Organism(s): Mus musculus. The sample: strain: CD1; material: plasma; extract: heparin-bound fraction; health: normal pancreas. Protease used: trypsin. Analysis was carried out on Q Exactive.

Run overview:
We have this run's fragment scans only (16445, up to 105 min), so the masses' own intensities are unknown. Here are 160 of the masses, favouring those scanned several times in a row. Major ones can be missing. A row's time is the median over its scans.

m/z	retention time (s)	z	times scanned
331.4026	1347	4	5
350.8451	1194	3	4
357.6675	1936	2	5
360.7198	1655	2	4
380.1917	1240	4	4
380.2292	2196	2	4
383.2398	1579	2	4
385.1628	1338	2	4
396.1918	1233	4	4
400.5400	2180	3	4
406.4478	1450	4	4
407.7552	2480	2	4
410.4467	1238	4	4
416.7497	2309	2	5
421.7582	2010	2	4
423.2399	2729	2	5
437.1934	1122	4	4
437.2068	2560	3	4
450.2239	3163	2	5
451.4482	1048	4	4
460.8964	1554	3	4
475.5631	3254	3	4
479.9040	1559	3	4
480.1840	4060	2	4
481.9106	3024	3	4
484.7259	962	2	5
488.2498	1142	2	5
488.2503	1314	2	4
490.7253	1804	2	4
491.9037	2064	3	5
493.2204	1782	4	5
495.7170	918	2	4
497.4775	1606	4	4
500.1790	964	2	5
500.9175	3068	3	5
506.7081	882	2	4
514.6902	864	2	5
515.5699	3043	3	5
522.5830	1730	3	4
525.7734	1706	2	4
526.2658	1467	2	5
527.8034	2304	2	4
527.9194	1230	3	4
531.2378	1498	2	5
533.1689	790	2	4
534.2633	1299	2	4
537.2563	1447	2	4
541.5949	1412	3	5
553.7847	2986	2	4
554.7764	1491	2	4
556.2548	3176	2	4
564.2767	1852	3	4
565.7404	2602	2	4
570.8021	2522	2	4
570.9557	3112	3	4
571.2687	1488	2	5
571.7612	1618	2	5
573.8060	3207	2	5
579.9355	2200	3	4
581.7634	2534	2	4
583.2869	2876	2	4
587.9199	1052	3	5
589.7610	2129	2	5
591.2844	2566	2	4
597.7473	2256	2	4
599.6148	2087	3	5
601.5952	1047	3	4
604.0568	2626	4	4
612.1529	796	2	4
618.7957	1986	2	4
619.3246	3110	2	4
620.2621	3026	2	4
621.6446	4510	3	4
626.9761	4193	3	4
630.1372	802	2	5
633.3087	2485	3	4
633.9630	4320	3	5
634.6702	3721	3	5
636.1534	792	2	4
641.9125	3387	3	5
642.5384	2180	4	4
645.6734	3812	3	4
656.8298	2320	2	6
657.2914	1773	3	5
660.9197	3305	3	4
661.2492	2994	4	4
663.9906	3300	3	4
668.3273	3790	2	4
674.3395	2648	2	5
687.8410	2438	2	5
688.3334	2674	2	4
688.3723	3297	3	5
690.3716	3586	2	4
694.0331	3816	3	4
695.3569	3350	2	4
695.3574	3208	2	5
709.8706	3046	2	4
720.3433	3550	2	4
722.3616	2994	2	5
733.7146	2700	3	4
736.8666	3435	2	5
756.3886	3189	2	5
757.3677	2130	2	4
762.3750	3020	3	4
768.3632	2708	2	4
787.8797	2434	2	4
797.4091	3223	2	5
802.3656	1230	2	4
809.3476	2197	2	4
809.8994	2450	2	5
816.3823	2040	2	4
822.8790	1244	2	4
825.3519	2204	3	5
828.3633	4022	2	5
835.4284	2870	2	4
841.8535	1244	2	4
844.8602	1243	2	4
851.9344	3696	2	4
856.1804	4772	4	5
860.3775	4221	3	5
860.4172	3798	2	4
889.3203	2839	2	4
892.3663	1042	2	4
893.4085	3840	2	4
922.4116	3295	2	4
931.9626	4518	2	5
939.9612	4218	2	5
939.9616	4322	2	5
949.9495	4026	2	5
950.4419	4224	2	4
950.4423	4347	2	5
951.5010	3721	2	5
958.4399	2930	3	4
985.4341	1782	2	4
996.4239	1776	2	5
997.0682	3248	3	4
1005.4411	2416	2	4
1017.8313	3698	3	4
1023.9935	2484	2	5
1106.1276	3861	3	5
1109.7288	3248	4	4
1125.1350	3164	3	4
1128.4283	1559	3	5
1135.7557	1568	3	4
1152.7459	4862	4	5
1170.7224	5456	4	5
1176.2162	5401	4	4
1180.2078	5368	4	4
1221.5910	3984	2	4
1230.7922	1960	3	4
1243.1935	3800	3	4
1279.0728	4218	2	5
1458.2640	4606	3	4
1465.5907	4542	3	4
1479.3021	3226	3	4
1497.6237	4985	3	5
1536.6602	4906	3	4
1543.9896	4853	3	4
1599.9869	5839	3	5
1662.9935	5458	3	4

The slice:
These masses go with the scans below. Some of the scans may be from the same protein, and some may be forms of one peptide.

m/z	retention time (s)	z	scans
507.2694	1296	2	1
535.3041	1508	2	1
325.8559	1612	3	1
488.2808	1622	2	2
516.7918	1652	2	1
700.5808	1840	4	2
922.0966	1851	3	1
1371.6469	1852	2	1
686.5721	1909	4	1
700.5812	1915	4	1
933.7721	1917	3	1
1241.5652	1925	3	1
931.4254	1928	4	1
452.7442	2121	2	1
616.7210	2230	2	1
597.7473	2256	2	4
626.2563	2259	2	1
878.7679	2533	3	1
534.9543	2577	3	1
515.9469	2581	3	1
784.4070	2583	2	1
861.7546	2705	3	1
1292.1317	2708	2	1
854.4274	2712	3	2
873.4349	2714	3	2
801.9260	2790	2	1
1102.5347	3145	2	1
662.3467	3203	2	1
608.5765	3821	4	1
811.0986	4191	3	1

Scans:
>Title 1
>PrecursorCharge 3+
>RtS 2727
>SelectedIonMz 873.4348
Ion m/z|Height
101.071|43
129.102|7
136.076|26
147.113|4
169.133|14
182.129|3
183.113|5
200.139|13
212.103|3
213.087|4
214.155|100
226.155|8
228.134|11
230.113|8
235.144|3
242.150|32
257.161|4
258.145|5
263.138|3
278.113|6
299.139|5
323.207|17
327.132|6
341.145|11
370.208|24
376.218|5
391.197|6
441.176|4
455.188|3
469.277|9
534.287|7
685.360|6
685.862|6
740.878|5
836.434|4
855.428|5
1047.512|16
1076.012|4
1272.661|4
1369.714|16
Ions assigned:
* 147.113 = y1+ +K
* 376.218 = y3+ +TQ
* 534.287 = y5+ +SA
* 1047.512 = y10+
* 1272.661 = y12+ +PK
* 1369.714 = y13+ +P
* 685.360 = y13++
* 855.428 = y16++ +PDQ
* 242.150 = b2+ +(cam)-AI
* 370.208 = b3+ +Q
* 469.277 = b4+ +V
* 129.102 = y1-H2O+
* 257.161 = y2-H2O+
* 258.145 = y2-NH3+
* 740.878 = y14-NH3++
* 101.071 = a1+
* 214.155 = a2+
* 200.139 = internal QV-CO
* 212.103 = internal NP
* 213.087 = internal PD
* 226.155 = internal PK
* 228.134 = internal QV
* 230.113 = internal TQ
* 235.144 = internal VY-CO
* 263.138 = internal VY
* 278.113 = internal YN
* 299.139 = internal YY-CO
* 323.207 = internal PPK
* 327.132 = internal YY
* 341.145 = internal PDQ
* 391.197 = internal QVY
* 441.176 = internal YYN
* 455.188 = internal NPDQ
* 136.076 = imm. Y
* 685.862 = y13++ iso1
Peptide matches: {"(cam)-AIQVYYNPDQPPKPGMIDSATQK": 0.40, "another sequence or form": 0.60}
Source protein: Fibrinogen gamma chain (Fgg, Q8VCM7), if the peptide is right

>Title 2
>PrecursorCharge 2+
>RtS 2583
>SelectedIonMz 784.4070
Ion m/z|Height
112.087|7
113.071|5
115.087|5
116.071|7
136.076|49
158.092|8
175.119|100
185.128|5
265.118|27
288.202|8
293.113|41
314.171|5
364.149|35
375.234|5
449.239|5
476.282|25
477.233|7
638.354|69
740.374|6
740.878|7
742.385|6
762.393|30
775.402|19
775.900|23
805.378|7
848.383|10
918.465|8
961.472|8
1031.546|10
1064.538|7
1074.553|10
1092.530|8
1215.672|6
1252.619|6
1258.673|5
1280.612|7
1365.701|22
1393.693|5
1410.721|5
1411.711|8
Ions assigned:
* 175.119 = y1+ +R
* 288.202 = y2+ +I
* 375.234 = y3+ +S
* 476.282 = y4+ +T
* 638.354 = y11++
* 293.113 = b2+ +YE
* 364.149 = b3+ +A
* 477.233 = b4+ +L
* 1092.530 = b9+
* 1280.612 = b11+ +TS
* 1393.693 = b12+ +I
* 158.092 = y1-NH3+
* 848.383 = y7-NH3+
* 961.472 = y8-NH3+
* 1074.553 = y9-NH3+
* 1258.673 = y11-NH3+
* 265.118 = a2+
* 449.239 = a4+
* 1064.538 = a9+
* 1252.619 = a11+
* 1365.701 = a12+
* 775.402 = precursor-H2O++
* 775.900 = precursor-NH3++
* 185.128 = internal AL
* 314.171 = internal EAL
* 112.087 = imm. R-NH3
* 136.076 = imm. Y
Peptide matches: {"YEALLLTHETSIR with a sodium ion in place of a proton (+21.982 Da); the site is not settled": 0.90}
Source protein: Fibrinogen gamma chain (Fgg, Q8VCM7)

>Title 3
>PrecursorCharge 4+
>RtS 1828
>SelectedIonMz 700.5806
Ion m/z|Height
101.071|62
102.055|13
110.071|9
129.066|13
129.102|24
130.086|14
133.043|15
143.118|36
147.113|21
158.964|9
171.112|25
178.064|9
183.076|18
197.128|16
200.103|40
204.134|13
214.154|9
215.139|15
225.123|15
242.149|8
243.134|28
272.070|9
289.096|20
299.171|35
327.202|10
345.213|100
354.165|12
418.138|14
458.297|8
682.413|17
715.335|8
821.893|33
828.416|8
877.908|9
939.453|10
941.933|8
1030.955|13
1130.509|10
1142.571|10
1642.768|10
Ions assigned:
* 147.113 = y1+ +K
* 204.134 = y2+ +G
* 715.335 = y6+
* 828.416 = y7+ +I
* 1142.571 = y10+ +SVQ
* 1642.768 = y14+
* 821.893 = y14++
* 171.112 = b2+ +VA
* 299.171 = b3+ +Q
* 129.102 = y1-H2O+
* 130.086 = y1-NH3+
* 939.453 = y8-NH3+
* 877.908 = y15-NH3++
* 941.933 = y16-NH3++
* 143.118 = a2+
* 418.138 = internal C(cam)QE
* 101.071 = imm. Q
* 102.055 = imm. E
* 110.071 = imm. H
* 133.043 = imm. C(cam)
Peptide matches: {"VAQLEAQC(cam)QEPC(cam)KDSVQIH(cam)DTTGK": 0.35, "another sequence or form": 0.65}
Source protein: Fibrinogen gamma chain (Fgg, Q8VCM7), if the peptide is right

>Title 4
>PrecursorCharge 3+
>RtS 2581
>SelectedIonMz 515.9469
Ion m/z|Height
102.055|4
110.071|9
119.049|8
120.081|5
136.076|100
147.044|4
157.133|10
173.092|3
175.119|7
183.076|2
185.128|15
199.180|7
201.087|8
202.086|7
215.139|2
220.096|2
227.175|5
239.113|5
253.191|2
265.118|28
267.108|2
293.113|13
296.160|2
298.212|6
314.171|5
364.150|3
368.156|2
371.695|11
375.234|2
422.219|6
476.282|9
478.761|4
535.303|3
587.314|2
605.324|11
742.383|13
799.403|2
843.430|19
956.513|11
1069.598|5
Against scan 2, the neutral mass is about 21.98 Da lighter. Recurring here: scan 2's b2+, b3+, y1+, y3+ and y4+.
Ions assigned:
* 175.119 = y1+ +R
* 375.234 = y3+ +SI
* 476.282 = y4+ +T
* 605.324 = y5+ +E
* 742.383 = y6+ +H
* 371.695 = y6++
* 843.430 = y7+ +T
* 422.219 = y7++
* 956.513 = y8+ +L
* 478.761 = y8++
* 1069.598 = y9+ +L
* 535.303 = y9++
* 293.113 = b2+ +YE
* 364.150 = b3+ +A
* 587.314 = y5-H2O+
* 265.118 = a2+
* 157.133 = internal AL-CO
* 173.092 = internal EA-CO
* 183.076 = internal EA-H2O
* 185.128 = internal AL
* 199.180 = internal LL-CO
* 201.087 = internal EA
* 215.139 = internal LT
* 227.175 = internal LL
* 239.113 = internal TH
* 267.108 = internal HE
* 296.160 = internal EAL-H2O
* 298.212 = internal ALL
* 314.171 = internal EAL
* 368.156 = internal THE
* 102.055 = imm. E
* 110.071 = imm. H
* 136.076 = imm. Y
Peptide matches: {"YEALLLTHETSIR": 0.99}
Source protein: Fibrinogen gamma chain (Fgg, Q8VCM7)

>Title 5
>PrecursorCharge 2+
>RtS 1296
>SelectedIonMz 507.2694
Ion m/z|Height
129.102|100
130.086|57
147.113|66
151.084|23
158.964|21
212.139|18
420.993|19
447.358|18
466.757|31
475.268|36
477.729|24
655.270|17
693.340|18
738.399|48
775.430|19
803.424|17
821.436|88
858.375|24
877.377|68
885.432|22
Ions assigned:
* 147.113 = y1+ +K
* 738.399 = y6+
* 885.432 = y7+ +M(ox)
* 655.270 = b5+
* 129.102 = y1-H2O+
* 130.086 = y1-NH3+
* 821.436 = y7-CH4SO+
* 212.139 = b2-CH4SO+
* 803.424 = b7-CH4SO+
* 475.268 = precursor-CH4SO++
Peptide matches: {"KM(ox)VEEIVK, carrying a sodium ion in place of a proton (+21.982 Da) at an undetermined site": 0.90}
Source protein: Fibrinogen gamma chain (Fgg, Q8VCM7)

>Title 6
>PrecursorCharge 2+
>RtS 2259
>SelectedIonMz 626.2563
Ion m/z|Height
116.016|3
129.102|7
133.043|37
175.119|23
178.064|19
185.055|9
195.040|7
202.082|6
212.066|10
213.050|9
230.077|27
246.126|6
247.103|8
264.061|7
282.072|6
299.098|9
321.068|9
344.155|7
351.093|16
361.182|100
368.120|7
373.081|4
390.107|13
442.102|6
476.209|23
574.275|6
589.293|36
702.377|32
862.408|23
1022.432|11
Ions assigned:
* 175.119 = y1+ +R
* 361.182 = y2+ +E(cam)
* 476.209 = y3+ +D
* 589.293 = y4+ +L
* 702.377 = y5+ +I
* 862.408 = y6+ +C(cam)
* 1022.432 = y7+ +C(cam)
* 230.077 = b2+ +DN
* 390.107 = b3+ +C(cam)
* 344.155 = y2-NH3+
* 212.066 = b2-H2O+
* 213.050 = b2-NH3+
* 373.081 = b3-NH3+
* 202.082 = a2+
* 321.068 = internal C(cam)C(cam)
* 133.043 = imm. C(cam)
Peptide matches: {"DNC(cam)C(cam)ILDE(cam)R": 0.75, "another sequence or form": 0.25}
Source protein: Fibrinogen gamma chain (Fgg, Q8VCM7), if the peptide is right

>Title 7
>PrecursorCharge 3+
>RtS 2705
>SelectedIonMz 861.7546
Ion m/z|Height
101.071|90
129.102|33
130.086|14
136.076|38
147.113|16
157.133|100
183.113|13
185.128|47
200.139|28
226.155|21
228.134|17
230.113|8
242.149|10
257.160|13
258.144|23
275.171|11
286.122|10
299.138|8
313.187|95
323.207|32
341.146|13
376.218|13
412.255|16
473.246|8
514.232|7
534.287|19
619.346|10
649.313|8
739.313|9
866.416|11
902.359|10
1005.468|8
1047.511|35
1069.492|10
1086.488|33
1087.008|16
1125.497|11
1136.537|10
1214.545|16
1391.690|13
Ions assigned:
* 147.113 = y1+ +K
* 275.171 = y2+ +Q
* 376.218 = y3+ +T
* 534.287 = y5+ +SA
* 649.313 = y6+ +D
* 1047.511 = y10+
* 866.416 = y16++
* 185.128 = b2+ +AI
* 313.187 = b3+ +Q
* 412.255 = b4+ +V
* 1086.488 = b9+
* 1214.545 = b10+ +Q
* 129.102 = y1-H2O+
* 130.086 = y1-NH3+
* 257.160 = y2-H2O+
* 258.144 = y2-NH3+
* 157.133 = a2+
* 200.139 = internal QV-CO
* 226.155 = internal PK
* 228.134 = internal QV
* 230.113 = internal TQ
* 242.149 = internal IQ
* 286.122 = internal PGM
* 323.207 = internal PPK
* 514.232 = internal PGMID
* 101.071 = imm. Q
* 136.076 = imm. Y
Peptide matches: {"AIQVYYNPDQPPKPGMIDSATQK, carrying a sodium ion in place of a proton (+21.982 Da) at an undetermined site": 0.90}
Source protein: Fibrinogen gamma chain (Fgg, Q8VCM7)

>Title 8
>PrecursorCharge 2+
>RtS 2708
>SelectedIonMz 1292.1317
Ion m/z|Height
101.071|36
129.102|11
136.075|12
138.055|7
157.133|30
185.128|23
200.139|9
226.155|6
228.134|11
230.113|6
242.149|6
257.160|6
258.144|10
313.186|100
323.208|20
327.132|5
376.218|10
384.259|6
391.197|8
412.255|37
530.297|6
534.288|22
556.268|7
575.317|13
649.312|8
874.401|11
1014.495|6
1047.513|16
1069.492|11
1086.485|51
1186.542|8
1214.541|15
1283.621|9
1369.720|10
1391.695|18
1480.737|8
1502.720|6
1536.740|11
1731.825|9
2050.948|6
The same neutral mass as scan 7, in a different charge state and at about the same time. Recurring here: scan 7's b3+, b4+, b9+, b10+, y3+, y5+, y6+ and y10+.
Ions assigned:
* 376.218 = y3+ +TQK
* 534.288 = y5+ +SA
* 649.312 = y6+ +D
* 1047.513 = y10+
* 1369.720 = y13+ +PPK
* 1731.825 = y16+ +PD(na)Q
* 185.128 = b2+ +AI
* 313.186 = b3+ +Q
* 412.255 = b4+ +V
* 575.317 = b5+ +Y
* 1086.485 = b9+
* 1214.541 = b10+ +Q
* 1536.740 = b13+ +PPK
* 129.102 = y1-H2O+
* 257.160 = y2-H2O+
* 258.144 = y2-NH3+
* 1480.737 = y14-NH3+
* 157.133 = a2+
* 384.259 = a4+
* 1186.542 = a10+
* 1283.621 = precursor-NH3++
* 200.139 = internal QV-CO
* 226.155 = internal PK
* 228.134 = internal QV
* 230.113 = internal TQ
* 242.149 = internal IQ
* 323.208 = internal PPK
* 327.132 = internal YY
* 391.197 = internal QVY
* 101.071 = imm. Q
* 136.075 = imm. Y
Peptide matches: {"AIQVYYNPDQPPKPGMIDSATQK, carrying a sodium ion in place of a proton (+21.982 Da) at an undetermined site": 0.90}
Source protein: Fibrinogen gamma chain (Fgg, Q8VCM7)

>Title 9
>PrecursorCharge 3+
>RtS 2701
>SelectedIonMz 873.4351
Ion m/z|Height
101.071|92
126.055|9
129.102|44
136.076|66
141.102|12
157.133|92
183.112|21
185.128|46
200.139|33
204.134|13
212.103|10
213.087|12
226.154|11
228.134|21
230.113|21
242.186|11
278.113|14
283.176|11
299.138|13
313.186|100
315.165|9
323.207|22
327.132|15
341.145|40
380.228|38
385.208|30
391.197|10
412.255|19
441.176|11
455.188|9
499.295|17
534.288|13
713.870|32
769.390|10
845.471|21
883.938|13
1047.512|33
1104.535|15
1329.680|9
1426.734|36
Ions assigned:
* 534.288 = y5+
* 1104.535 = y10+
* 1329.680 = y12+ +PK
* 1426.734 = y13+ +P
* 713.870 = y13++
* 883.938 = y16++ +PDQ
* 185.128 = b2+ +AI
* 313.186 = b3+ +Q
* 412.255 = b4+ +V
* 129.102 = y1-H2O+
* 769.390 = y14-NH3++
* 157.133 = a2+
* 200.139 = internal QV-CO
* 212.103 = internal NP
* 213.087 = internal PD
* 226.154 = internal PK
* 228.134 = internal QV
* 230.113 = internal TQ
* 278.113 = internal YN
* 283.176 = internal KPG
* 299.138 = internal YY-CO
* 323.207 = internal PPK
* 327.132 = internal YY
* 341.145 = internal PDQ
* 380.228 = internal PKPG
* 391.197 = internal QVY
* 441.176 = internal YYN
* 455.188 = internal NPDQ
* 101.071 = imm. Q
* 136.076 = imm. Y
Peptide matches: {"AIQVYYNPDQPPKPGM(cam)IDSATQK": 0.20, "AIQVYYNPDQPPK(cam)PGMIDSATQK": 0.10, "AIQVYYNPDQPPKPGMID(cam)SATQK": 0.05, "another sequence or form": 0.65}
Source protein: Fibrinogen gamma chain (Fgg, Q8VCM7), if the peptide is right

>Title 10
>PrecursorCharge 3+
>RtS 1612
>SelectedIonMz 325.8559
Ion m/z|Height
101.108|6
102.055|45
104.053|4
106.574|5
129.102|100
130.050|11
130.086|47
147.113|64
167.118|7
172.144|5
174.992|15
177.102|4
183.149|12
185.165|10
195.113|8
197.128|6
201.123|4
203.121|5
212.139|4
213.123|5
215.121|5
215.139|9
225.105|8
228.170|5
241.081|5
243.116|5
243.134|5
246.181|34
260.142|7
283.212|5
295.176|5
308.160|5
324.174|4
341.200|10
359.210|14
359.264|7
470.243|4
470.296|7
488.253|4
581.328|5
Ions assigned:
* 147.113 = y1+ +K
* 246.181 = y2+ +V
* 359.264 = y3+ +I
* 260.142 = b2+ +KM
* 359.210 = b3+ +V
* 488.253 = b4+ +E
* 129.102 = y1-H2O+
* 130.086 = y1-NH3+
* 228.170 = y2-H2O+
* 470.296 = y4-H2O+
* 243.116 = b2-NH3+
* 341.200 = b3-H2O+
* 470.243 = b4-H2O+
* 101.108 = a1+
* 215.139 = internal EI-CO
* 243.134 = internal EI
* 102.055 = imm. E
* 104.053 = imm. M
Peptide matches: {"KMVEEIVK": 0.99}
Source protein: Fibrinogen gamma chain (Fgg, Q8VCM7)

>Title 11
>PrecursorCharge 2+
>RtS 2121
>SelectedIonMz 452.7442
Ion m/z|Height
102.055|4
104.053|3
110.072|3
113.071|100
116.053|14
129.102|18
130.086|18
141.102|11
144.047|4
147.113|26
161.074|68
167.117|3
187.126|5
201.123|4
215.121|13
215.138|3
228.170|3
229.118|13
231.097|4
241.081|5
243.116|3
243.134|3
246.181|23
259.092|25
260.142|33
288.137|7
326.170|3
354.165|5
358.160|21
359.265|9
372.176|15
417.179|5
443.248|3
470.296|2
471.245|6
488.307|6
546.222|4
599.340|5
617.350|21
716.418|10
Against scan 10, this peptide measures about 71.07 Da lighter. The peaks in common include scan 10's y1+, y2+ and y3+. Shifted by that mass: scan 10's b3+ to 288.137 (b2+ here), b4+ to 417.179 (b3+ here).
Ions assigned:
* 147.113 = y1+ +K
* 246.181 = y2+ +V
* 359.265 = y3+ +I
* 488.307 = y4+ +E
* 617.350 = y5+ +E
* 716.418 = y6+ +V
* 288.137 = b2+ +(cam)-MV
* 417.179 = b3+ +E
* 546.222 = b4+ +E
* 129.102 = y1-H2O+
* 130.086 = y1-NH3+
* 228.170 = y2-H2O+
* 470.296 = y4-H2O+
* 599.340 = y5-H2O+
* 161.074 = a1+
* 260.142 = a2+
* 201.123 = internal VE-CO
* 215.138 = internal EI-CO
* 229.118 = internal VE
* 231.097 = internal EE-CO
* 241.081 = internal EE-H2O
* 243.134 = internal EI
* 259.092 = internal EE
* 354.165 = internal EEI-H2O
* 358.160 = internal VEE
* 372.176 = internal EEI
* 471.245 = internal VEEI
* 102.055 = imm. E
* 104.053 = imm. M
Peptide matches: {"(cam)-MVEEIVK": 0.85, "another sequence or form": 0.15}
Source protein: Fibrinogen gamma chain (Fgg, Q8VCM7)

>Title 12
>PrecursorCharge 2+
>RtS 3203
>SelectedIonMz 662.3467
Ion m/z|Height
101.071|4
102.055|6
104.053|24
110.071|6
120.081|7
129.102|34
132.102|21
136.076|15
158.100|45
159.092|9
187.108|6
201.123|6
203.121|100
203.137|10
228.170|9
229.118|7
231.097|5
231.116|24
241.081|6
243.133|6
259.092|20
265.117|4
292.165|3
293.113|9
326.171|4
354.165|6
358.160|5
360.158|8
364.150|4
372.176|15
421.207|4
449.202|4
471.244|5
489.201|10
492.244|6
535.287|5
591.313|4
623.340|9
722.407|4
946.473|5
Ions assigned:
* 132.102 = y1+ +L
* 203.137 = y2+ +A
* 623.340 = y5+ +KYE
* 722.407 = y6+ +V
* 231.116 = b2+ +MV
* 360.158 = b3+ +E
* 489.201 = b4+ +E
* 203.121 = a2+
* 201.123 = internal VE-CO
* 228.170 = internal VK
* 229.118 = internal VE
* 231.097 = internal EE-CO
* 241.081 = internal EE-H2O
* 243.133 = internal EI
* 259.092 = internal EE
* 265.117 = internal YE-CO
* 292.165 = internal KY
* 293.113 = internal YE
* 354.165 = internal EEI-H2O
* 358.160 = internal VEE
* 364.150 = internal YEA
* 372.176 = internal EEI
* 421.207 = internal KYE
* 471.244 = internal VEEI
* 492.244 = internal KYEA
* 102.055 = imm. E
* 104.053 = imm. M
* 136.076 = imm. Y
Peptide matches: {"MVEEIVKYEAL": 0.99}
Source protein: Fibrinogen gamma chain (Fgg, Q8VCM7)

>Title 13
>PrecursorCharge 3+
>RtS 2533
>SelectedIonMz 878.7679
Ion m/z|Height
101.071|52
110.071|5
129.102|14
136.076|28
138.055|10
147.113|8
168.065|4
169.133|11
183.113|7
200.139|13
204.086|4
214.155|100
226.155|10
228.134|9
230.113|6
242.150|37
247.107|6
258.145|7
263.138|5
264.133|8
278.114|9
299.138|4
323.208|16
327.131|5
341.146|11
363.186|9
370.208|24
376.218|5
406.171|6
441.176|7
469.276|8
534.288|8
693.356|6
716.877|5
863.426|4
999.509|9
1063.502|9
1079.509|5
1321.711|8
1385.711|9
Ions assigned:
* 147.113 = y1+ +K
* 376.218 = y3+ +TQ
* 534.288 = y5+ +SA
* 1063.502 = y10+
* 1385.711 = y13+ +PPK
* 693.356 = y13++
* 242.150 = b2+ +(cam)-AI
* 370.208 = b3+ +Q
* 469.276 = b4+ +V
* 863.426 = b15++
* 129.102 = y1-H2O+
* 258.145 = y2-NH3+
* 999.509 = y10-CH4SO+
* 1321.711 = y13-CH4SO+
* 101.071 = a1+
* 214.155 = a2+
* 200.139 = internal QV-CO
* 226.155 = internal PK
* 228.134 = internal QV
* 230.113 = internal TQ
* 263.138 = internal VY
* 278.114 = internal YN
* 299.138 = internal YY-CO
* 323.208 = internal PPK
* 327.131 = internal YY
* 341.146 = internal PDQ
* 441.176 = internal YYN
* 136.076 = imm. Y
Peptide matches: {"(cam)-AIQVYYNPDQPPKPGM(ox)IDSATQK": 0.35, "(cam)-AIQVYYNPDQPPKP(ox)GMIDSATQK": 0.05, "another sequence or form": 0.60}
Source protein: Fibrinogen gamma chain (Fgg, Q8VCM7), if the peptide is right

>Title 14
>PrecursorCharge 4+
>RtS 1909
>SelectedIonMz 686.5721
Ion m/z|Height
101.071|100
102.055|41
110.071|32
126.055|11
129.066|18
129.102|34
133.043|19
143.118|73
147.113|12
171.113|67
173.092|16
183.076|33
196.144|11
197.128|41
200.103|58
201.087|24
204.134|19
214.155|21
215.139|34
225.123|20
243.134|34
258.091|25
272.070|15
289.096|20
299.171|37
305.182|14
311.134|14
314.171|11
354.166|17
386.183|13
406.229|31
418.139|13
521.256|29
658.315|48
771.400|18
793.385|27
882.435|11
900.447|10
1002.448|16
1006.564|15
Ions assigned:
* 147.113 = y1+ +K
* 204.134 = y2+ +G
* 305.182 = y3+ +T
* 406.229 = y4+ +T
* 521.256 = y5+ +D
* 658.315 = y6+ +H
* 771.400 = y7+ +I
* 793.385 = y14++
* 1002.448 = y17++ +C(cam)Q(deam)E
* 171.113 = b2+ +VA
* 299.171 = b3+ +Q
* 129.102 = y1-H2O+
* 882.435 = y8-NH3+
* 143.118 = a2+
* 314.171 = internal LEA
* 386.183 = internal PC(cam)K
* 418.139 = internal QC(cam)Q(deam)
* 101.071 = imm. Q
* 102.055 = imm. E
* 110.071 = imm. H
* 133.043 = imm. C(cam)
Peptide matches: {"VAQLEAQC(cam)Q(deam)EPC(cam)KDSVQIHDTTGK": 0.55, "VAQLEAQC(cam)QEPC(cam)KDSVQ(deam)IHDTTGK": 0.20, "VAQLEAQ(deam)C(cam)QEPC(cam)KDSVQIHDTTGK": 0.10, "another sequence or form": 0.15}
Source protein: Fibrinogen gamma chain (Fgg, Q8VCM7)

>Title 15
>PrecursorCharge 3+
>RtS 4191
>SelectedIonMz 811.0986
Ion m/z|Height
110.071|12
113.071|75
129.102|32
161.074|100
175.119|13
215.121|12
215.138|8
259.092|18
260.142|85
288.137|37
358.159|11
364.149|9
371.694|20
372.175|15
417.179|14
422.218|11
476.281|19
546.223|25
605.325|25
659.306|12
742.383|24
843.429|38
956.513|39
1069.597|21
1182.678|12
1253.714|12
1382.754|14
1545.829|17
Against scan 4, this peptide measures about 885.46 Da heavier. Shared peaks include scan 4's y4+, y5+, y6+, y6++, y7+, y7++, y8+ and y9+.
Ions assigned:
* 175.119 = y1+ +R
* 476.281 = y4+ +TSI
* 605.325 = y5+ +E
* 742.383 = y6+ +H
* 371.694 = y6++
* 843.429 = y7+ +T
* 422.218 = y7++
* 956.513 = y8+ +L
* 1069.597 = y9+ +L
* 1182.678 = y10+ +L
* 1253.714 = y11+ +A
* 1382.754 = y12+ +E
* 1545.829 = y13+ +Y
* 288.137 = b2+ +(cam)-MV
* 417.179 = b3+ +E
* 546.223 = b4+ +E
* 659.306 = b5+ +I
* 161.074 = a1+
* 260.142 = a2+
* 215.138 = internal LT
* 259.092 = internal EE
* 358.159 = internal VEE
* 364.149 = internal YEA
* 372.175 = internal EEI
* 110.071 = imm. H
Peptide matches: {"(cam)-MVEEIVKYEALLLTHETSIR": 0.75, "another sequence or form": 0.25}
Source protein: Fibrinogen gamma chain (Fgg, Q8VCM7), if the peptide is right

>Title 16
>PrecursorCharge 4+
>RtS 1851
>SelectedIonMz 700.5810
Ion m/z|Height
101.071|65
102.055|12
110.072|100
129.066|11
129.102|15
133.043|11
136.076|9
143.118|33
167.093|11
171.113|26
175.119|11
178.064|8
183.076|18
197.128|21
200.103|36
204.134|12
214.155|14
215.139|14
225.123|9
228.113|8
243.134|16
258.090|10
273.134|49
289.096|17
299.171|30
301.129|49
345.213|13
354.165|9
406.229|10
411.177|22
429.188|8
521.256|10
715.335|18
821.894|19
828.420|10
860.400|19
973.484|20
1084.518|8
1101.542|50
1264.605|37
Ions assigned:
* 204.134 = y2+ +GK
* 406.229 = y4+ +TT
* 521.256 = y5+ +D
* 715.335 = y6+ +H(cam)
* 828.420 = y7+ +I
* 821.894 = y14++
* 171.113 = b2+ +VA
* 299.171 = b3+ +Q
* 129.102 = y1-H2O+
* 143.118 = a2+
* 101.071 = imm. Q
* 102.055 = imm. E
* 110.072 = imm. H
* 133.043 = imm. C(cam)
Peptide matches: {"VAQLEAQC(cam)QEPC(cam)KDSVQIH(cam)DTTGK": 0.40, "another sequence or form": 0.60}
Source protein: Fibrinogen gamma chain (Fgg, Q8VCM7), if the peptide is right

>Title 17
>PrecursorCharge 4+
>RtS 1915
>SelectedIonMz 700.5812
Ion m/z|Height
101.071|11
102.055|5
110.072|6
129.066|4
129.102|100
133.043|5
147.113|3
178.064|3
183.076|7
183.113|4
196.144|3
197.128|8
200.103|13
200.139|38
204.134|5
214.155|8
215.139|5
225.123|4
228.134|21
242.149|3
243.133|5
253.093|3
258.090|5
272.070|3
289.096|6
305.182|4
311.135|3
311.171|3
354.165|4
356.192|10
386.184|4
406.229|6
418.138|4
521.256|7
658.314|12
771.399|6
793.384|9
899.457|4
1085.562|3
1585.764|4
Ions assigned:
* 147.113 = y1+ +K
* 204.134 = y2+ +G
* 305.182 = y3+ +T
* 406.229 = y4+ +T
* 521.256 = y5+ +D
* 658.314 = y6+ +H
* 771.399 = y7+ +I
* 899.457 = y8+ +Q
* 1085.562 = y10+ +SV
* 1585.764 = y14+
* 793.384 = y14++
* 228.134 = b2+ +(cam)-VA
* 356.192 = b3+ +Q
* 129.102 = a1+
* 200.139 = a2+
* 200.103 = internal AQ
* 214.155 = internal QL-CO
* 215.139 = internal LE-CO
* 225.123 = internal LE-H2O
* 242.149 = internal QL
* 243.133 = internal LE
* 253.093 = internal HD
* 258.090 = internal PC(cam)
* 289.096 = internal QC(cam)
* 386.184 = internal PC(cam)K
* 418.138 = internal C(cam)QE
* 101.071 = imm. Q
* 102.055 = imm. E
* 110.072 = imm. H
* 133.043 = imm. C(cam)
Peptide matches: {"(cam)-VAQLEAQC(cam)QEPC(cam)KDSVQIHDTTGK": 0.70, "another sequence or form": 0.30}
Source protein: Fibrinogen gamma chain (Fgg, Q8VCM7), if the peptide is right

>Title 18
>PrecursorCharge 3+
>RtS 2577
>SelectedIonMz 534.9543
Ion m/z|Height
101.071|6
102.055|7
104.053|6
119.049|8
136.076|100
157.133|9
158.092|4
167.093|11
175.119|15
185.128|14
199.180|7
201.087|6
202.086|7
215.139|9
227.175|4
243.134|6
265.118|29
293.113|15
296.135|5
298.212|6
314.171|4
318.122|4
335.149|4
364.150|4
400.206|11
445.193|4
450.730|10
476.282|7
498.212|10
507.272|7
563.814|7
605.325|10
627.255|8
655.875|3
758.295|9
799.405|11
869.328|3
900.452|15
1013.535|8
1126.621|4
Against scan 4, the neutral mass is about 57.02 Da heavier. Recurring here: that scan's b2+, b3+, y1+, y4+ and y5+. Shifted by that mass, divided by the ion's charge: that scan's y6+ to 799.405, y6++ to 400.206, y7+ to 900.452, y7++ to 450.730, y8+ to 1013.535.
Ions assigned:
* 175.119 = y1+ +R
* 476.282 = y4+ +TSI
* 605.325 = y5+ +E
* 799.405 = y6+ +H(cam)
* 400.206 = y6++
* 900.452 = y7+ +T
* 450.730 = y7++
* 1013.535 = y8+ +L
* 507.272 = y8++
* 1126.621 = y9+ +L
* 563.814 = y9++
* 655.875 = y11++ +AL
* 293.113 = b2+ +YE
* 364.150 = b3+ +A
* 158.092 = y1-NH3+
* 265.118 = a2+
* 157.133 = internal AL-CO
* 185.128 = internal AL
* 199.180 = internal LL-CO
* 201.087 = internal EA
* 215.139 = internal LT
* 227.175 = internal LL
* 296.135 = internal TH(cam)
* 298.212 = internal ALL
* 314.171 = internal EAL
* 102.055 = imm. E
* 136.076 = imm. Y
Peptide matches: {"YEALLLTH(cam)ETSIR": 0.90}
Source protein: Fibrinogen gamma chain (Fgg, Q8VCM7)

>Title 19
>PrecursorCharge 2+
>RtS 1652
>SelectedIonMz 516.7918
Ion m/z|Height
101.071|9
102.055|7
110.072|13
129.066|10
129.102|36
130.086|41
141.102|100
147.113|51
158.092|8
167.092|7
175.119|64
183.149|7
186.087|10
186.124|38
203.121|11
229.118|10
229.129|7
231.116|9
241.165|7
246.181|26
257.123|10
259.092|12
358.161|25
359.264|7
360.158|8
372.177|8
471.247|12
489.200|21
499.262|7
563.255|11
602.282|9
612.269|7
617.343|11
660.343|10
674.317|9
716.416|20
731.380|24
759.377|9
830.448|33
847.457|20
Against scan 10, this peptide measures about 57.02 Da heavier. The peaks in common include scan 10's y1+, y2+ and y3+.
Ions assigned:
* 147.113 = y1+ +K
* 246.181 = y2+ +V
* 359.264 = y3+ +I
* 716.416 = y6+ +VEE
* 847.457 = y7+ +M
* 186.124 = b1+ +(cam)-K
* 674.317 = b5+
* 129.102 = y1-H2O+
* 130.086 = y1-NH3+
* 358.161 = internal VEE
* 360.158 = internal MVE
* 372.177 = internal EEI
* 471.247 = internal VEEI
* 489.200 = internal MVEE
* 102.055 = imm. E
Peptide matches: {"(cam)-KMVEEIVK": 0.75, "K(cam)MVEEIVK": 0.15}
Source protein: Fibrinogen gamma chain (Fgg, Q8VCM7)

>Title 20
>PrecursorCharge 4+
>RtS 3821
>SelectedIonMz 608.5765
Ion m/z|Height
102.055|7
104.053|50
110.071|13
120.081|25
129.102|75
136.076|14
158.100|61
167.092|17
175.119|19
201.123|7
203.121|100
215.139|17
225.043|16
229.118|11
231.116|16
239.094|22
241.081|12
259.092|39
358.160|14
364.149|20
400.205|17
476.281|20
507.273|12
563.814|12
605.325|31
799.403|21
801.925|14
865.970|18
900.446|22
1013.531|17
Relative to scan 18, the neutral mass is about 828.44 Da heavier. Shared peaks include scan 18's y4+, y5+, y6+, y6++, y7+, y8+, y8++ and y9++.
Ions assigned:
* 175.119 = y1+ +R
* 476.281 = y4+ +TSI
* 605.325 = y5+ +E
* 799.403 = y6+ +H(cam)
* 400.205 = y6++
* 900.446 = y7+ +T
* 1013.531 = y8+ +L
* 507.273 = y8++
* 563.814 = y9++ +L
* 801.925 = y13++
* 865.970 = y14++ +K
* 231.116 = b2+ +MV
* 203.121 = a2+
* 201.123 = internal SI
* 215.139 = internal LT
* 229.118 = internal VE
* 241.081 = internal EE-H2O
* 259.092 = internal EE
* 358.160 = internal VEE
* 364.149 = internal YEA
* 102.055 = imm. E
* 104.053 = imm. M
* 110.071 = imm. H
* 136.076 = imm. Y
Peptide matches: {"MVEEIVKYEALLLTH(cam)ETSIR": 0.90}
Source protein: Fibrinogen gamma chain (Fgg, Q8VCM7)

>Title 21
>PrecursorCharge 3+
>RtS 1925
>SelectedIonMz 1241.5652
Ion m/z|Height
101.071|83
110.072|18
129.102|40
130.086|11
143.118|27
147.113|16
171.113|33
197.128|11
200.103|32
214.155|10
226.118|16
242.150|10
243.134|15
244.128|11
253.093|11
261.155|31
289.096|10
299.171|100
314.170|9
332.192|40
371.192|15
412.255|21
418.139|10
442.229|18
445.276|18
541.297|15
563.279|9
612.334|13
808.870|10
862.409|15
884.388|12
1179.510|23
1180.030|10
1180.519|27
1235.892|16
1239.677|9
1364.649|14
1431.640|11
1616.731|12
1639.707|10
Ions assigned:
* 147.113 = y1+ +K
* 261.155 = y2+ +N
* 332.192 = y3+ +A
* 445.276 = y4+ +I
* 862.409 = y7+ +C(cam)QE
* 1364.649 = y12+
* 1616.731 = y14+ +HD
* 808.870 = y14++
* 171.113 = b2+ +VA
* 299.171 = b3+ +Q
* 412.255 = b4+ +L
* 541.297 = b5+ +E
* 612.334 = b6+ +A
* 1179.510 = b10+
* 1180.030 = b20++
* 1639.707 = b28++
* 129.102 = y1-H2O+
* 130.086 = y1-NH3+
* 244.128 = y2-NH3+
* 143.118 = a2+
* 1235.892 = precursor-NH3+++
* 200.103 = internal AQ
* 214.155 = internal QL-CO
* 242.150 = internal QL
* 243.134 = internal LE
* 253.093 = internal HD
* 289.096 = internal QC(cam)
* 314.170 = internal LEA
* 371.192 = internal QLE
* 418.139 = internal C(cam)QE
* 442.229 = internal AQLE
* 101.071 = imm. Q
* 110.072 = imm. H
* 1180.519 = b10+ iso1
Peptide matches: {"VAQLEAQC(cam)QEPC(cam)KDSVQIHDTTGKDC(cam)QEIANK and a sodium ion in place of a proton (+21.982 Da), position not fixed by the fragments": 0.40, "another sequence or form": 0.60}
Source protein: Fibrinogen gamma chain (Fgg, Q8VCM7), if the peptide is right

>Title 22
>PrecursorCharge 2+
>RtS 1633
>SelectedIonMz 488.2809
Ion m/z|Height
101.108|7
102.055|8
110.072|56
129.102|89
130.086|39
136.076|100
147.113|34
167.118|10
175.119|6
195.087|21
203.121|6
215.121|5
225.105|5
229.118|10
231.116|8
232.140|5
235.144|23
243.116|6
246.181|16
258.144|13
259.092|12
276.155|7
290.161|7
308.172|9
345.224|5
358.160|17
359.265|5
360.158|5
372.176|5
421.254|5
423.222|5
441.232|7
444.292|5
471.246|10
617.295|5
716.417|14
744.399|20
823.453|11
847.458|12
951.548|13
The same neutral mass as scan 10, at another charge and at about the same time. The peaks in common include that scan's y1+, y2+ and y3+.
Ions assigned:
* 147.113 = y1+ +K
* 246.181 = y2+ +V
* 359.265 = y3+ +I
* 716.417 = y6+ +VEE
* 847.458 = y7+ +M
* 617.295 = b5+
* 129.102 = y1-H2O+
* 130.086 = y1-NH3+
* 243.116 = b2-NH3+
* 101.108 = a1+
* 358.160 = internal VEE
* 360.158 = internal MVE
* 372.176 = internal EEI
* 471.246 = internal VEEI
* 102.055 = imm. E
Peptide matches: {"KMVEEIVK": 0.99}
Source protein: Fibrinogen gamma chain (Fgg, Q8VCM7)

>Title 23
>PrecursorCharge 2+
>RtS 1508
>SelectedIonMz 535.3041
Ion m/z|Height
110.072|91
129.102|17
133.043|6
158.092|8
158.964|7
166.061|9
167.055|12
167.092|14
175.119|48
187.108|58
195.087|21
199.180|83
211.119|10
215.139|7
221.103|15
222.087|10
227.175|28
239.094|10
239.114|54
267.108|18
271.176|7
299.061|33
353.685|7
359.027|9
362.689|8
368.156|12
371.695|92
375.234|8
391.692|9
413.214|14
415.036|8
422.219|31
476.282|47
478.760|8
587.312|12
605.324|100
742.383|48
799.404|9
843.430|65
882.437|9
Compared with scan 4, the neutral mass is about 476.23 Da lighter. Recurring here: scan 4's y3+, y4+, y5+, y6+, y6++, y7+, y7++ and y8++.
Ions assigned:
* 175.119 = y1+ +R
* 375.234 = y3+ +SI
* 476.282 = y4+ +T
* 605.324 = y5+ +E
* 742.383 = y6+ +H
* 371.695 = y6++
* 843.430 = y7+ +T
* 422.219 = y7++
* 478.760 = y8++ +L
* 227.175 = b2+ +LL
* 158.092 = y1-NH3+
* 271.176 = y2-NH3+
* 587.312 = y5-H2O+
* 362.689 = y6-H2O++
* 413.214 = y7-H2O++
* 199.180 = a2+
* 211.119 = internal TH-CO
* 215.139 = internal LT
* 221.103 = internal TH-H2O
* 239.114 = internal TH
* 267.108 = internal HE
* 368.156 = internal THE
* 110.072 = imm. H
Peptide matches: {"LLTHETSIR": 0.99}
Source protein: Fibrinogen gamma chain (Fgg, Q8VCM7)

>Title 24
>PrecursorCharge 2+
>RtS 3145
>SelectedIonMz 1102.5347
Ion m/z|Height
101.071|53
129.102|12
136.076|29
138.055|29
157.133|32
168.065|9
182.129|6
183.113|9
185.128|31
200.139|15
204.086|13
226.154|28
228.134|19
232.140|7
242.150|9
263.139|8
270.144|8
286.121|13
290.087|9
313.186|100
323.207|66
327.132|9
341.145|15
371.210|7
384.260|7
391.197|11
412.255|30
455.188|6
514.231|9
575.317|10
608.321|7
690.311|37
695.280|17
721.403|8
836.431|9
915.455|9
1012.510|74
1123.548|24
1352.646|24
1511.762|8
Compared with scan 7, this peptide measures about 379.19 Da lighter. Shared peaks include that scan's b2+, b3+ and b4+.
Ions assigned:
* 690.311 = y7+
* 915.455 = y9+ +PK
* 1012.510 = y10+ +P
* 1352.646 = y13+ +PDQ
* 185.128 = b2+ +AI
* 313.186 = b3+ +Q
* 412.255 = b4+ +V
* 575.317 = b5+ +Y
* 1123.548 = y11-NH3+
* 157.133 = a2+
* 384.260 = a4+
* 200.139 = internal QV-CO
* 226.154 = internal PK
* 228.134 = internal QV
* 242.150 = internal IQ
* 263.139 = internal VY
* 286.121 = internal PGM
* 323.207 = internal PPK
* 327.132 = internal YY
* 341.145 = internal PDQ
* 391.197 = internal QVY
* 455.188 = internal NPDQ
* 514.231 = internal PGMID
* 608.321 = internal PPKPGM
* 101.071 = imm. Q
* 136.076 = imm. Y
Peptide matches: {"AIQVYYNPDQPPKPGMIDSA": 0.90}
Source protein: Fibrinogen gamma chain (Fgg, Q8VCM7)

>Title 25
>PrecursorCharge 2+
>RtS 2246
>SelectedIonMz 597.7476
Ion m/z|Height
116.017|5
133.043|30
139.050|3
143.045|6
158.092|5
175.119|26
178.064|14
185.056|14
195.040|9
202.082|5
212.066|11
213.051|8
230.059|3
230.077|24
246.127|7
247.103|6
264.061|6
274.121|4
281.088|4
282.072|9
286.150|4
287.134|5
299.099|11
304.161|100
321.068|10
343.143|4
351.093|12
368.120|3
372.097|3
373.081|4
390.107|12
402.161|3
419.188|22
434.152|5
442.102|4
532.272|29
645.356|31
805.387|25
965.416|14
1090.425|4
Ions assigned:
* 175.119 = y1+ +R
* 304.161 = y2+ +E
* 419.188 = y3+ +D
* 532.272 = y4+ +L
* 645.356 = y5+ +I
* 805.387 = y6+ +C(cam)
* 965.416 = y7+ +C(cam)
* 230.077 = b2+ +DN
* 390.107 = b3+ +C(cam)
* 158.092 = y1-NH3+
* 286.150 = y2-H2O+
* 287.134 = y2-NH3+
* 402.161 = y3-NH3+
* 212.066 = b2-H2O+
* 213.051 = b2-NH3+
* 372.097 = b3-H2O+
* 373.081 = b3-NH3+
* 202.082 = a2+
* 246.127 = internal C(cam)I-CO
* 274.121 = internal C(cam)I
* 321.068 = internal C(cam)C(cam)
* 434.152 = internal C(cam)C(cam)I
* 133.043 = imm. C(cam)
Peptide matches: {"DNC(cam)C(cam)ILDER": 0.99}
Source protein: Fibrinogen gamma chain (Fgg, Q8VCM7)

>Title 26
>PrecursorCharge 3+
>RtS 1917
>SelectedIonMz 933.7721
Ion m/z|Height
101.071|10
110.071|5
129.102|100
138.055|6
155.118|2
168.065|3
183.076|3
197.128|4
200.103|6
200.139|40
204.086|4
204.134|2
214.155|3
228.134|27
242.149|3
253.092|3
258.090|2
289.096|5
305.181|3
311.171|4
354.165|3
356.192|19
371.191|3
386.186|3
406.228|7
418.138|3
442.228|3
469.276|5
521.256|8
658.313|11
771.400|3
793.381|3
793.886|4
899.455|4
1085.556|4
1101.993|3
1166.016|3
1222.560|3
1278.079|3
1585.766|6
Ions assigned:
* 204.134 = y2+ +GK
* 305.181 = y3+ +T
* 406.228 = y4+ +T
* 521.256 = y5+ +D
* 658.313 = y6+ +H
* 771.400 = y7+ +I
* 899.455 = y8+ +Q
* 1085.556 = y10+ +SV
* 1585.766 = y14+
* 793.381 = y14++
* 1166.016 = y20++
* 1222.560 = y21++ +L
* 228.134 = b2+ +(cam)-VA
* 356.192 = b3+ +Q
* 469.276 = b4+ +L
* 1278.079 = y22-NH3++
* 129.102 = a1+
* 200.139 = a2+
* 200.103 = internal AQ
* 214.155 = internal QL-CO
* 242.149 = internal QL
* 253.092 = internal HD
* 258.090 = internal PC(cam)
* 289.096 = internal QC(cam)
* 371.191 = internal QLE
* 386.186 = internal PC(cam)K
* 418.138 = internal C(cam)QE
* 442.228 = internal AQLE
* 101.071 = imm. Q
* 110.071 = imm. H
* 793.886 = y14++ iso1
Peptide matches: {"(cam)-VAQLEAQC(cam)QEPC(cam)KDSVQIHDTTGK": 0.70, "another sequence or form": 0.30}
Source protein: Fibrinogen gamma chain (Fgg, Q8VCM7), if the peptide is right

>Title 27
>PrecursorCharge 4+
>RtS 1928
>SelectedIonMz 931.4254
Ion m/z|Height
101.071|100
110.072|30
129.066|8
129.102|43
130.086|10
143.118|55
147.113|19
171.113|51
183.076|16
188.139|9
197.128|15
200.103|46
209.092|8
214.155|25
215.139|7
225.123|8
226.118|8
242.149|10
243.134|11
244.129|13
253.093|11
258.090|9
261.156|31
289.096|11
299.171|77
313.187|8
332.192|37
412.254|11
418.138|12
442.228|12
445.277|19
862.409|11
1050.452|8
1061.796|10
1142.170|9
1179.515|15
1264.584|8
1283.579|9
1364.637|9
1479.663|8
Ions assigned:
* 147.113 = y1+ +K
* 261.156 = y2+ +N
* 332.192 = y3+ +A
* 445.277 = y4+ +I
* 862.409 = y7+ +C(cam)QE
* 1364.637 = y12+
* 1479.663 = y13+ +D
* 1142.170 = y29+++
* 171.113 = b2+ +VA
* 299.171 = b3+ +Q
* 412.254 = b4+ +L
* 1179.515 = b10+
* 129.102 = y1-H2O+
* 130.086 = y1-NH3+
* 244.129 = y2-NH3+
* 143.118 = a2+
* 200.103 = internal AQ
* 214.155 = internal QL-CO
* 215.139 = internal EI-CO
* 225.123 = internal EI-H2O
* 242.149 = internal QL
* 243.134 = internal EI
* 253.093 = internal HD
* 258.090 = internal PC(cam)
* 289.096 = internal QC(cam)
* 313.187 = internal AQL
* 418.138 = internal C(cam)QE
* 442.228 = internal QEIA
* 101.071 = imm. Q
* 110.072 = imm. H
Peptide matches: {"VAQLEAQC(cam)QEPC(cam)KDSVQIHDTTGKDC(cam)QEIANK, carrying a sodium ion in place of a proton (+21.982 Da) at an undetermined site": 0.40, "another sequence or form": 0.60}
Source protein: Fibrinogen gamma chain (Fgg, Q8VCM7), if the peptide is right

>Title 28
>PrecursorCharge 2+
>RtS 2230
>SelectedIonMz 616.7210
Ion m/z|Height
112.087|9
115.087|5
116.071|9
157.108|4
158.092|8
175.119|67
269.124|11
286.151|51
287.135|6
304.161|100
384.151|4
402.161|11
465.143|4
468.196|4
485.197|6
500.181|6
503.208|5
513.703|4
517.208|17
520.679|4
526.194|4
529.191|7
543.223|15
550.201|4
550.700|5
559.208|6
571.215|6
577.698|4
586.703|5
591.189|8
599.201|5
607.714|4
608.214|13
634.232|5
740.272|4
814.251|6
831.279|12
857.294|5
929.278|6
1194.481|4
Ions assigned: -
Peptide matches: unknown

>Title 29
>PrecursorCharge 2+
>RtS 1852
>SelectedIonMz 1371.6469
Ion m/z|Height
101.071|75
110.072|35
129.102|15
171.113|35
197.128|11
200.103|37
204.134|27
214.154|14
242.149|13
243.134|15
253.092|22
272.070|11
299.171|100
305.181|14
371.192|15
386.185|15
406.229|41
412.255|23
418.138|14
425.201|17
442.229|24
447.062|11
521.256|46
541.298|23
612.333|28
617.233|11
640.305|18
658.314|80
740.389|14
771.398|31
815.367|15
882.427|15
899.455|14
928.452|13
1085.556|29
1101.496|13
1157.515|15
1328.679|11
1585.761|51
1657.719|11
Ions assigned:
* 204.134 = y2+ +GK
* 305.181 = y3+ +T
* 406.229 = y4+ +T
* 521.256 = y5+ +D
* 658.314 = y6+ +H
* 771.398 = y7+ +I
* 899.455 = y8+ +Q
* 1085.556 = y10+ +SV
* 1328.679 = y12+ +KD
* 1585.761 = y14+ +PC(cam)
* 1101.496 = y19++
* 171.113 = b2+ +VA
* 299.171 = b3+ +Q
* 412.255 = b4+ +L
* 541.298 = b5+ +E
* 612.333 = b6+ +A
* 740.389 = b7+ +Q
* 1157.515 = b10+ +C(cam)QE
* 1657.719 = b14+
* 129.102 = y1-H2O+
* 640.305 = y6-H2O+
* 200.103 = internal AQ
* 214.154 = internal QL-CO
* 242.149 = internal QL
* 243.134 = internal LE
* 253.092 = internal HD
* 371.192 = internal QLE
* 386.185 = internal PC(cam)K
* 418.138 = internal C(cam)QE
* 442.229 = internal AQLE
* 101.071 = imm. Q
* 110.072 = imm. H
Peptide matches: {"VAQLEAQC(cam)QEPC(cam)KDSVQIHDTTGK": 0.99}
Source protein: Fibrinogen gamma chain (Fgg, Q8VCM7)

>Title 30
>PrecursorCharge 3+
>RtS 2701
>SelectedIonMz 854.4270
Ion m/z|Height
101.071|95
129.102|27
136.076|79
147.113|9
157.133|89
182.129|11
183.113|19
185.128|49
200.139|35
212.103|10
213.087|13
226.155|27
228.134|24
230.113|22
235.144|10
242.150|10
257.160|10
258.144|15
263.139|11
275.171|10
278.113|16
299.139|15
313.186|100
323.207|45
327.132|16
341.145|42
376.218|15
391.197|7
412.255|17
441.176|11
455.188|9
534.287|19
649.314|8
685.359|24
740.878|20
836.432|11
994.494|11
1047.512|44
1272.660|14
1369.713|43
Against scan 7, this peptide measures about 21.98 Da lighter. Recurring here: scan 7's b3+, b4+, y1+, y2+, y3+, y5+, y6+ and y10+.
Ions assigned:
* 147.113 = y1+ +K
* 275.171 = y2+ +Q
* 376.218 = y3+ +T
* 534.287 = y5+ +SA
* 649.314 = y6+ +D
* 1047.512 = y10+
* 1272.660 = y12+ +PK
* 1369.713 = y13+ +P
* 685.359 = y13++
* 185.128 = b2+ +AI
* 313.186 = b3+ +Q
* 412.255 = b4+ +V
* 129.102 = y1-H2O+
* 257.160 = y2-H2O+
* 258.144 = y2-NH3+
* 740.878 = y14-NH3++
* 157.133 = a2+
* 200.139 = internal QV-CO
* 212.103 = internal NP
* 213.087 = internal PD
* 226.155 = internal PK
* 228.134 = internal QV
* 230.113 = internal TQ
* 235.144 = internal VY-CO
* 242.150 = internal IQ
* 263.139 = internal VY
* 278.113 = internal YN
* 299.139 = internal YY-CO
* 323.207 = internal PPK
* 327.132 = internal YY
* 341.145 = internal PDQ
* 391.197 = internal QVY
* 441.176 = internal YYN
* 455.188 = internal NPDQ
* 101.071 = imm. Q
* 136.076 = imm. Y
Peptide matches: {"AIQVYYNPDQPPKPGMIDSATQK": 0.99}
Source protein: Fibrinogen gamma chain (Fgg, Q8VCM7)

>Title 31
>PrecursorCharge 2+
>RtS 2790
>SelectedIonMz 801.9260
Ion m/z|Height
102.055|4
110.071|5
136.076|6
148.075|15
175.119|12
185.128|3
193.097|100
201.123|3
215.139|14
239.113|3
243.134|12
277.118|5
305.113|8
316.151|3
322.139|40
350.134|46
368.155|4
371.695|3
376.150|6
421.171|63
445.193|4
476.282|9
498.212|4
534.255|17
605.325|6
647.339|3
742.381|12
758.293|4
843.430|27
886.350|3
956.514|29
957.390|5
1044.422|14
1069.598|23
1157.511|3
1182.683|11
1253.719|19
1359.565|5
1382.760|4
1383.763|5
Same neutral mass as scan 18, in a different charge state, but 4 min later. A modification may sit on another residue here, which would move the fragments between the two sites. Recurring here: that scan's y1+, y4+ and y5+.
Ions assigned:
* 175.119 = y1+ +R
* 476.282 = y4+ +TSI
* 605.325 = y5+ +E
* 742.381 = y6+ +H
* 371.695 = y6++
* 843.430 = y7+ +T
* 956.514 = y8+ +L
* 1069.598 = y9+ +L
* 1182.683 = y10+ +L
* 1253.719 = y11+ +A
* 1382.760 = y12+ +E
* 350.134 = b2+ +(cam)-YE
* 421.171 = b3+ +A
* 534.255 = b4+ +L
* 647.339 = b5+ +L
* 193.097 = a1+
* 322.139 = a2+
* 185.128 = internal AL
* 201.123 = internal SI
* 215.139 = internal LT
* 239.113 = internal TH
* 368.155 = internal THE
* 102.055 = imm. E
* 110.071 = imm. H
* 136.076 = imm. Y
* 1383.763 = y12+ iso1
Peptide matches: {"(cam)-YEALLLTHETSIR": 0.85, "another sequence or form": 0.15}
Source protein: Fibrinogen gamma chain (Fgg, Q8VCM7)

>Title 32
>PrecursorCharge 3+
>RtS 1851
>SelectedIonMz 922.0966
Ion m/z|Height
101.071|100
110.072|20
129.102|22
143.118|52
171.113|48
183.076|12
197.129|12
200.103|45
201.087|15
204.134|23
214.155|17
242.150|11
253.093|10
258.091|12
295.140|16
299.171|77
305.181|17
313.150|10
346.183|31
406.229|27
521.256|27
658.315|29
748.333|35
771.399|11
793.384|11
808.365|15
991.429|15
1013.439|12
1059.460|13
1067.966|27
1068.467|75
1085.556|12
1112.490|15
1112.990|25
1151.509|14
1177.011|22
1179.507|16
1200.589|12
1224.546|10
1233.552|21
Compared with scan 29, the neutral mass is about 21.99 Da heavier. The peaks in common include that scan's b3+, y2+, y3+, y4+, y5+, y6+, y7+ and y10+. Shifted by that mass, divided by the ion's charge: that scan's b10+ to 1179.507, y19++ to 1112.490.
Ions assigned:
* 204.134 = y2+ +GK
* 305.181 = y3+ +T
* 406.229 = y4+ +T
* 521.256 = y5+ +D
* 658.315 = y6+ +H
* 771.399 = y7+ +I
* 1085.556 = y10+ +SVQ
* 1200.589 = y11+ +D
* 793.384 = y14++ +PC(cam)K
* 1112.490 = y19++
* 1177.011 = y20++ +E
* 1233.552 = y21++ +L
* 171.113 = b2+ +VA
* 299.171 = b3+ +Q
* 1179.507 = b10+
* 129.102 = y1-H2O+
* 1067.966 = y18-H2O++
* 1068.467 = y18-NH3++
* 1224.546 = y21-H2O++
* 143.118 = a2+
* 1151.509 = a10+
* 183.076 = internal EA-H2O
* 200.103 = internal AQ
* 201.087 = internal EA
* 214.155 = internal QL-CO
* 242.150 = internal QL
* 253.093 = internal HD
* 258.091 = internal PC(cam)
* 101.071 = imm. Q
* 110.072 = imm. H
* 1112.990 = y19++ iso1
Peptide matches: {"VAQLEAQC(cam)QEPC(cam)KDSVQIHDTTGK with a sodium ion in place of a proton (+21.982 Da) (unlocalised)": 0.90}
Source protein: Fibrinogen gamma chain (Fgg, Q8VCM7)

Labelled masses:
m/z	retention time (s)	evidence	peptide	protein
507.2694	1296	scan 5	KM(ox)VEEIVK plus a sodium ion in place of a proton (+21.982 Da), site not determined	Fgg
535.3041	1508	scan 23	LLTHETSIR	Fgg
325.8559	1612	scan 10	KMVEEIVK	Fgg
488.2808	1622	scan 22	KMVEEIVK	Fgg
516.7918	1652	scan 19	(cam)-KMVEEIVK (site uncertain)	Fgg
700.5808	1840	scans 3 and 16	VAQLEAQC(cam)QEPC(cam)KDSVQIH(cam)DTTGK (only a guess)	Fgg, if the peptide is right
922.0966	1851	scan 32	VAQLEAQC(cam)QEPC(cam)KDSVQIHDTTGK + a sodium ion in place of a proton (+21.982 Da) (site open)	Fgg
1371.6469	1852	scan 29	VAQLEAQC(cam)QEPC(cam)KDSVQIHDTTGK	Fgg
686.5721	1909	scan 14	VAQLEAQC(cam)Q(deam)EPC(cam)KDSVQIHDTTGK (site uncertain)	Fgg
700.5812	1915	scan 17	(cam)-VAQLEAQC(cam)QEPC(cam)KDSVQIHDTTGK (uncertain)	Fgg, if the peptide is right
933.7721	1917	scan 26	(cam)-VAQLEAQC(cam)QEPC(cam)KDSVQIHDTTGK (uncertain)	Fgg, if the peptide is right
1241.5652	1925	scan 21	VAQLEAQC(cam)QEPC(cam)KDSVQIHDTTGKDC(cam)QEIANK and a sodium ion in place of a proton (+21.982 Da), position not fixed by the fragments (only a guess)	Fgg, if the peptide is right
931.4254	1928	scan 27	VAQLEAQC(cam)QEPC(cam)KDSVQIHDTTGKDC(cam)QEIANK plus a sodium ion in place of a proton (+21.982 Da), site not determined (only a guess)	Fgg, if the peptide is right
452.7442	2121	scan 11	(cam)-MVEEIVK	Fgg
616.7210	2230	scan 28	unknown	-
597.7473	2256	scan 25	DNC(cam)C(cam)ILDER	Fgg
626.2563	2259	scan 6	DNC(cam)C(cam)ILDE(cam)R (uncertain)	Fgg, if the peptide is right
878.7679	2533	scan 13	(cam)-AIQVYYNPDQPPKPGM(ox)IDSATQK (only a guess)	Fgg, if the peptide is right
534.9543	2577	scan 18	YEALLLTH(cam)ETSIR	Fgg
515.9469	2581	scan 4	YEALLLTHETSIR	Fgg
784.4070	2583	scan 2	YEALLLTHETSIR with a sodium ion in place of a proton (+21.982 Da); the site is not settled	Fgg
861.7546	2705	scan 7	AIQVYYNPDQPPKPGMIDSATQK plus a sodium ion in place of a proton (+21.982 Da), site not determined	Fgg
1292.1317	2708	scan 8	AIQVYYNPDQPPKPGMIDSATQK + a sodium ion in place of a proton (+21.982 Da) (site open)	Fgg
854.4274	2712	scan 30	AIQVYYNPDQPPKPGMIDSATQK	Fgg
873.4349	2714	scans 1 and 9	(cam)-AIQVYYNPDQPPKPGMIDSATQK (only a guess)	Fgg, if the peptide is right
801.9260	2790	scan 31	(cam)-YEALLLTHETSIR	Fgg
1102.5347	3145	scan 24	AIQVYYNPDQPPKPGMIDSA	Fgg
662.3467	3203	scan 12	MVEEIVKYEAL	Fgg
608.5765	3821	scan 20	MVEEIVKYEALLLTH(cam)ETSIR	Fgg
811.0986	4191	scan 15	(cam)-MVEEIVKYEALLLTHETSIR (uncertain)	Fgg, if the peptide is right

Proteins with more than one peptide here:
- Scans 2, 4, 5, 7, 8, 10, 11, 12, 14, 18, 19, 20, 22, 23, 24, 25, 29, 30, 31 and 32: 10 peptides of Fibrinogen gamma chain (Fgg, Q8VCM7). These scans cover residues 31-39, 88-110, 113-133 and 153-176 of its 436 residues. Scans 1, 3, 6, 9, 13, 15, 16, 17, 21, 26 and 27 may belong here too.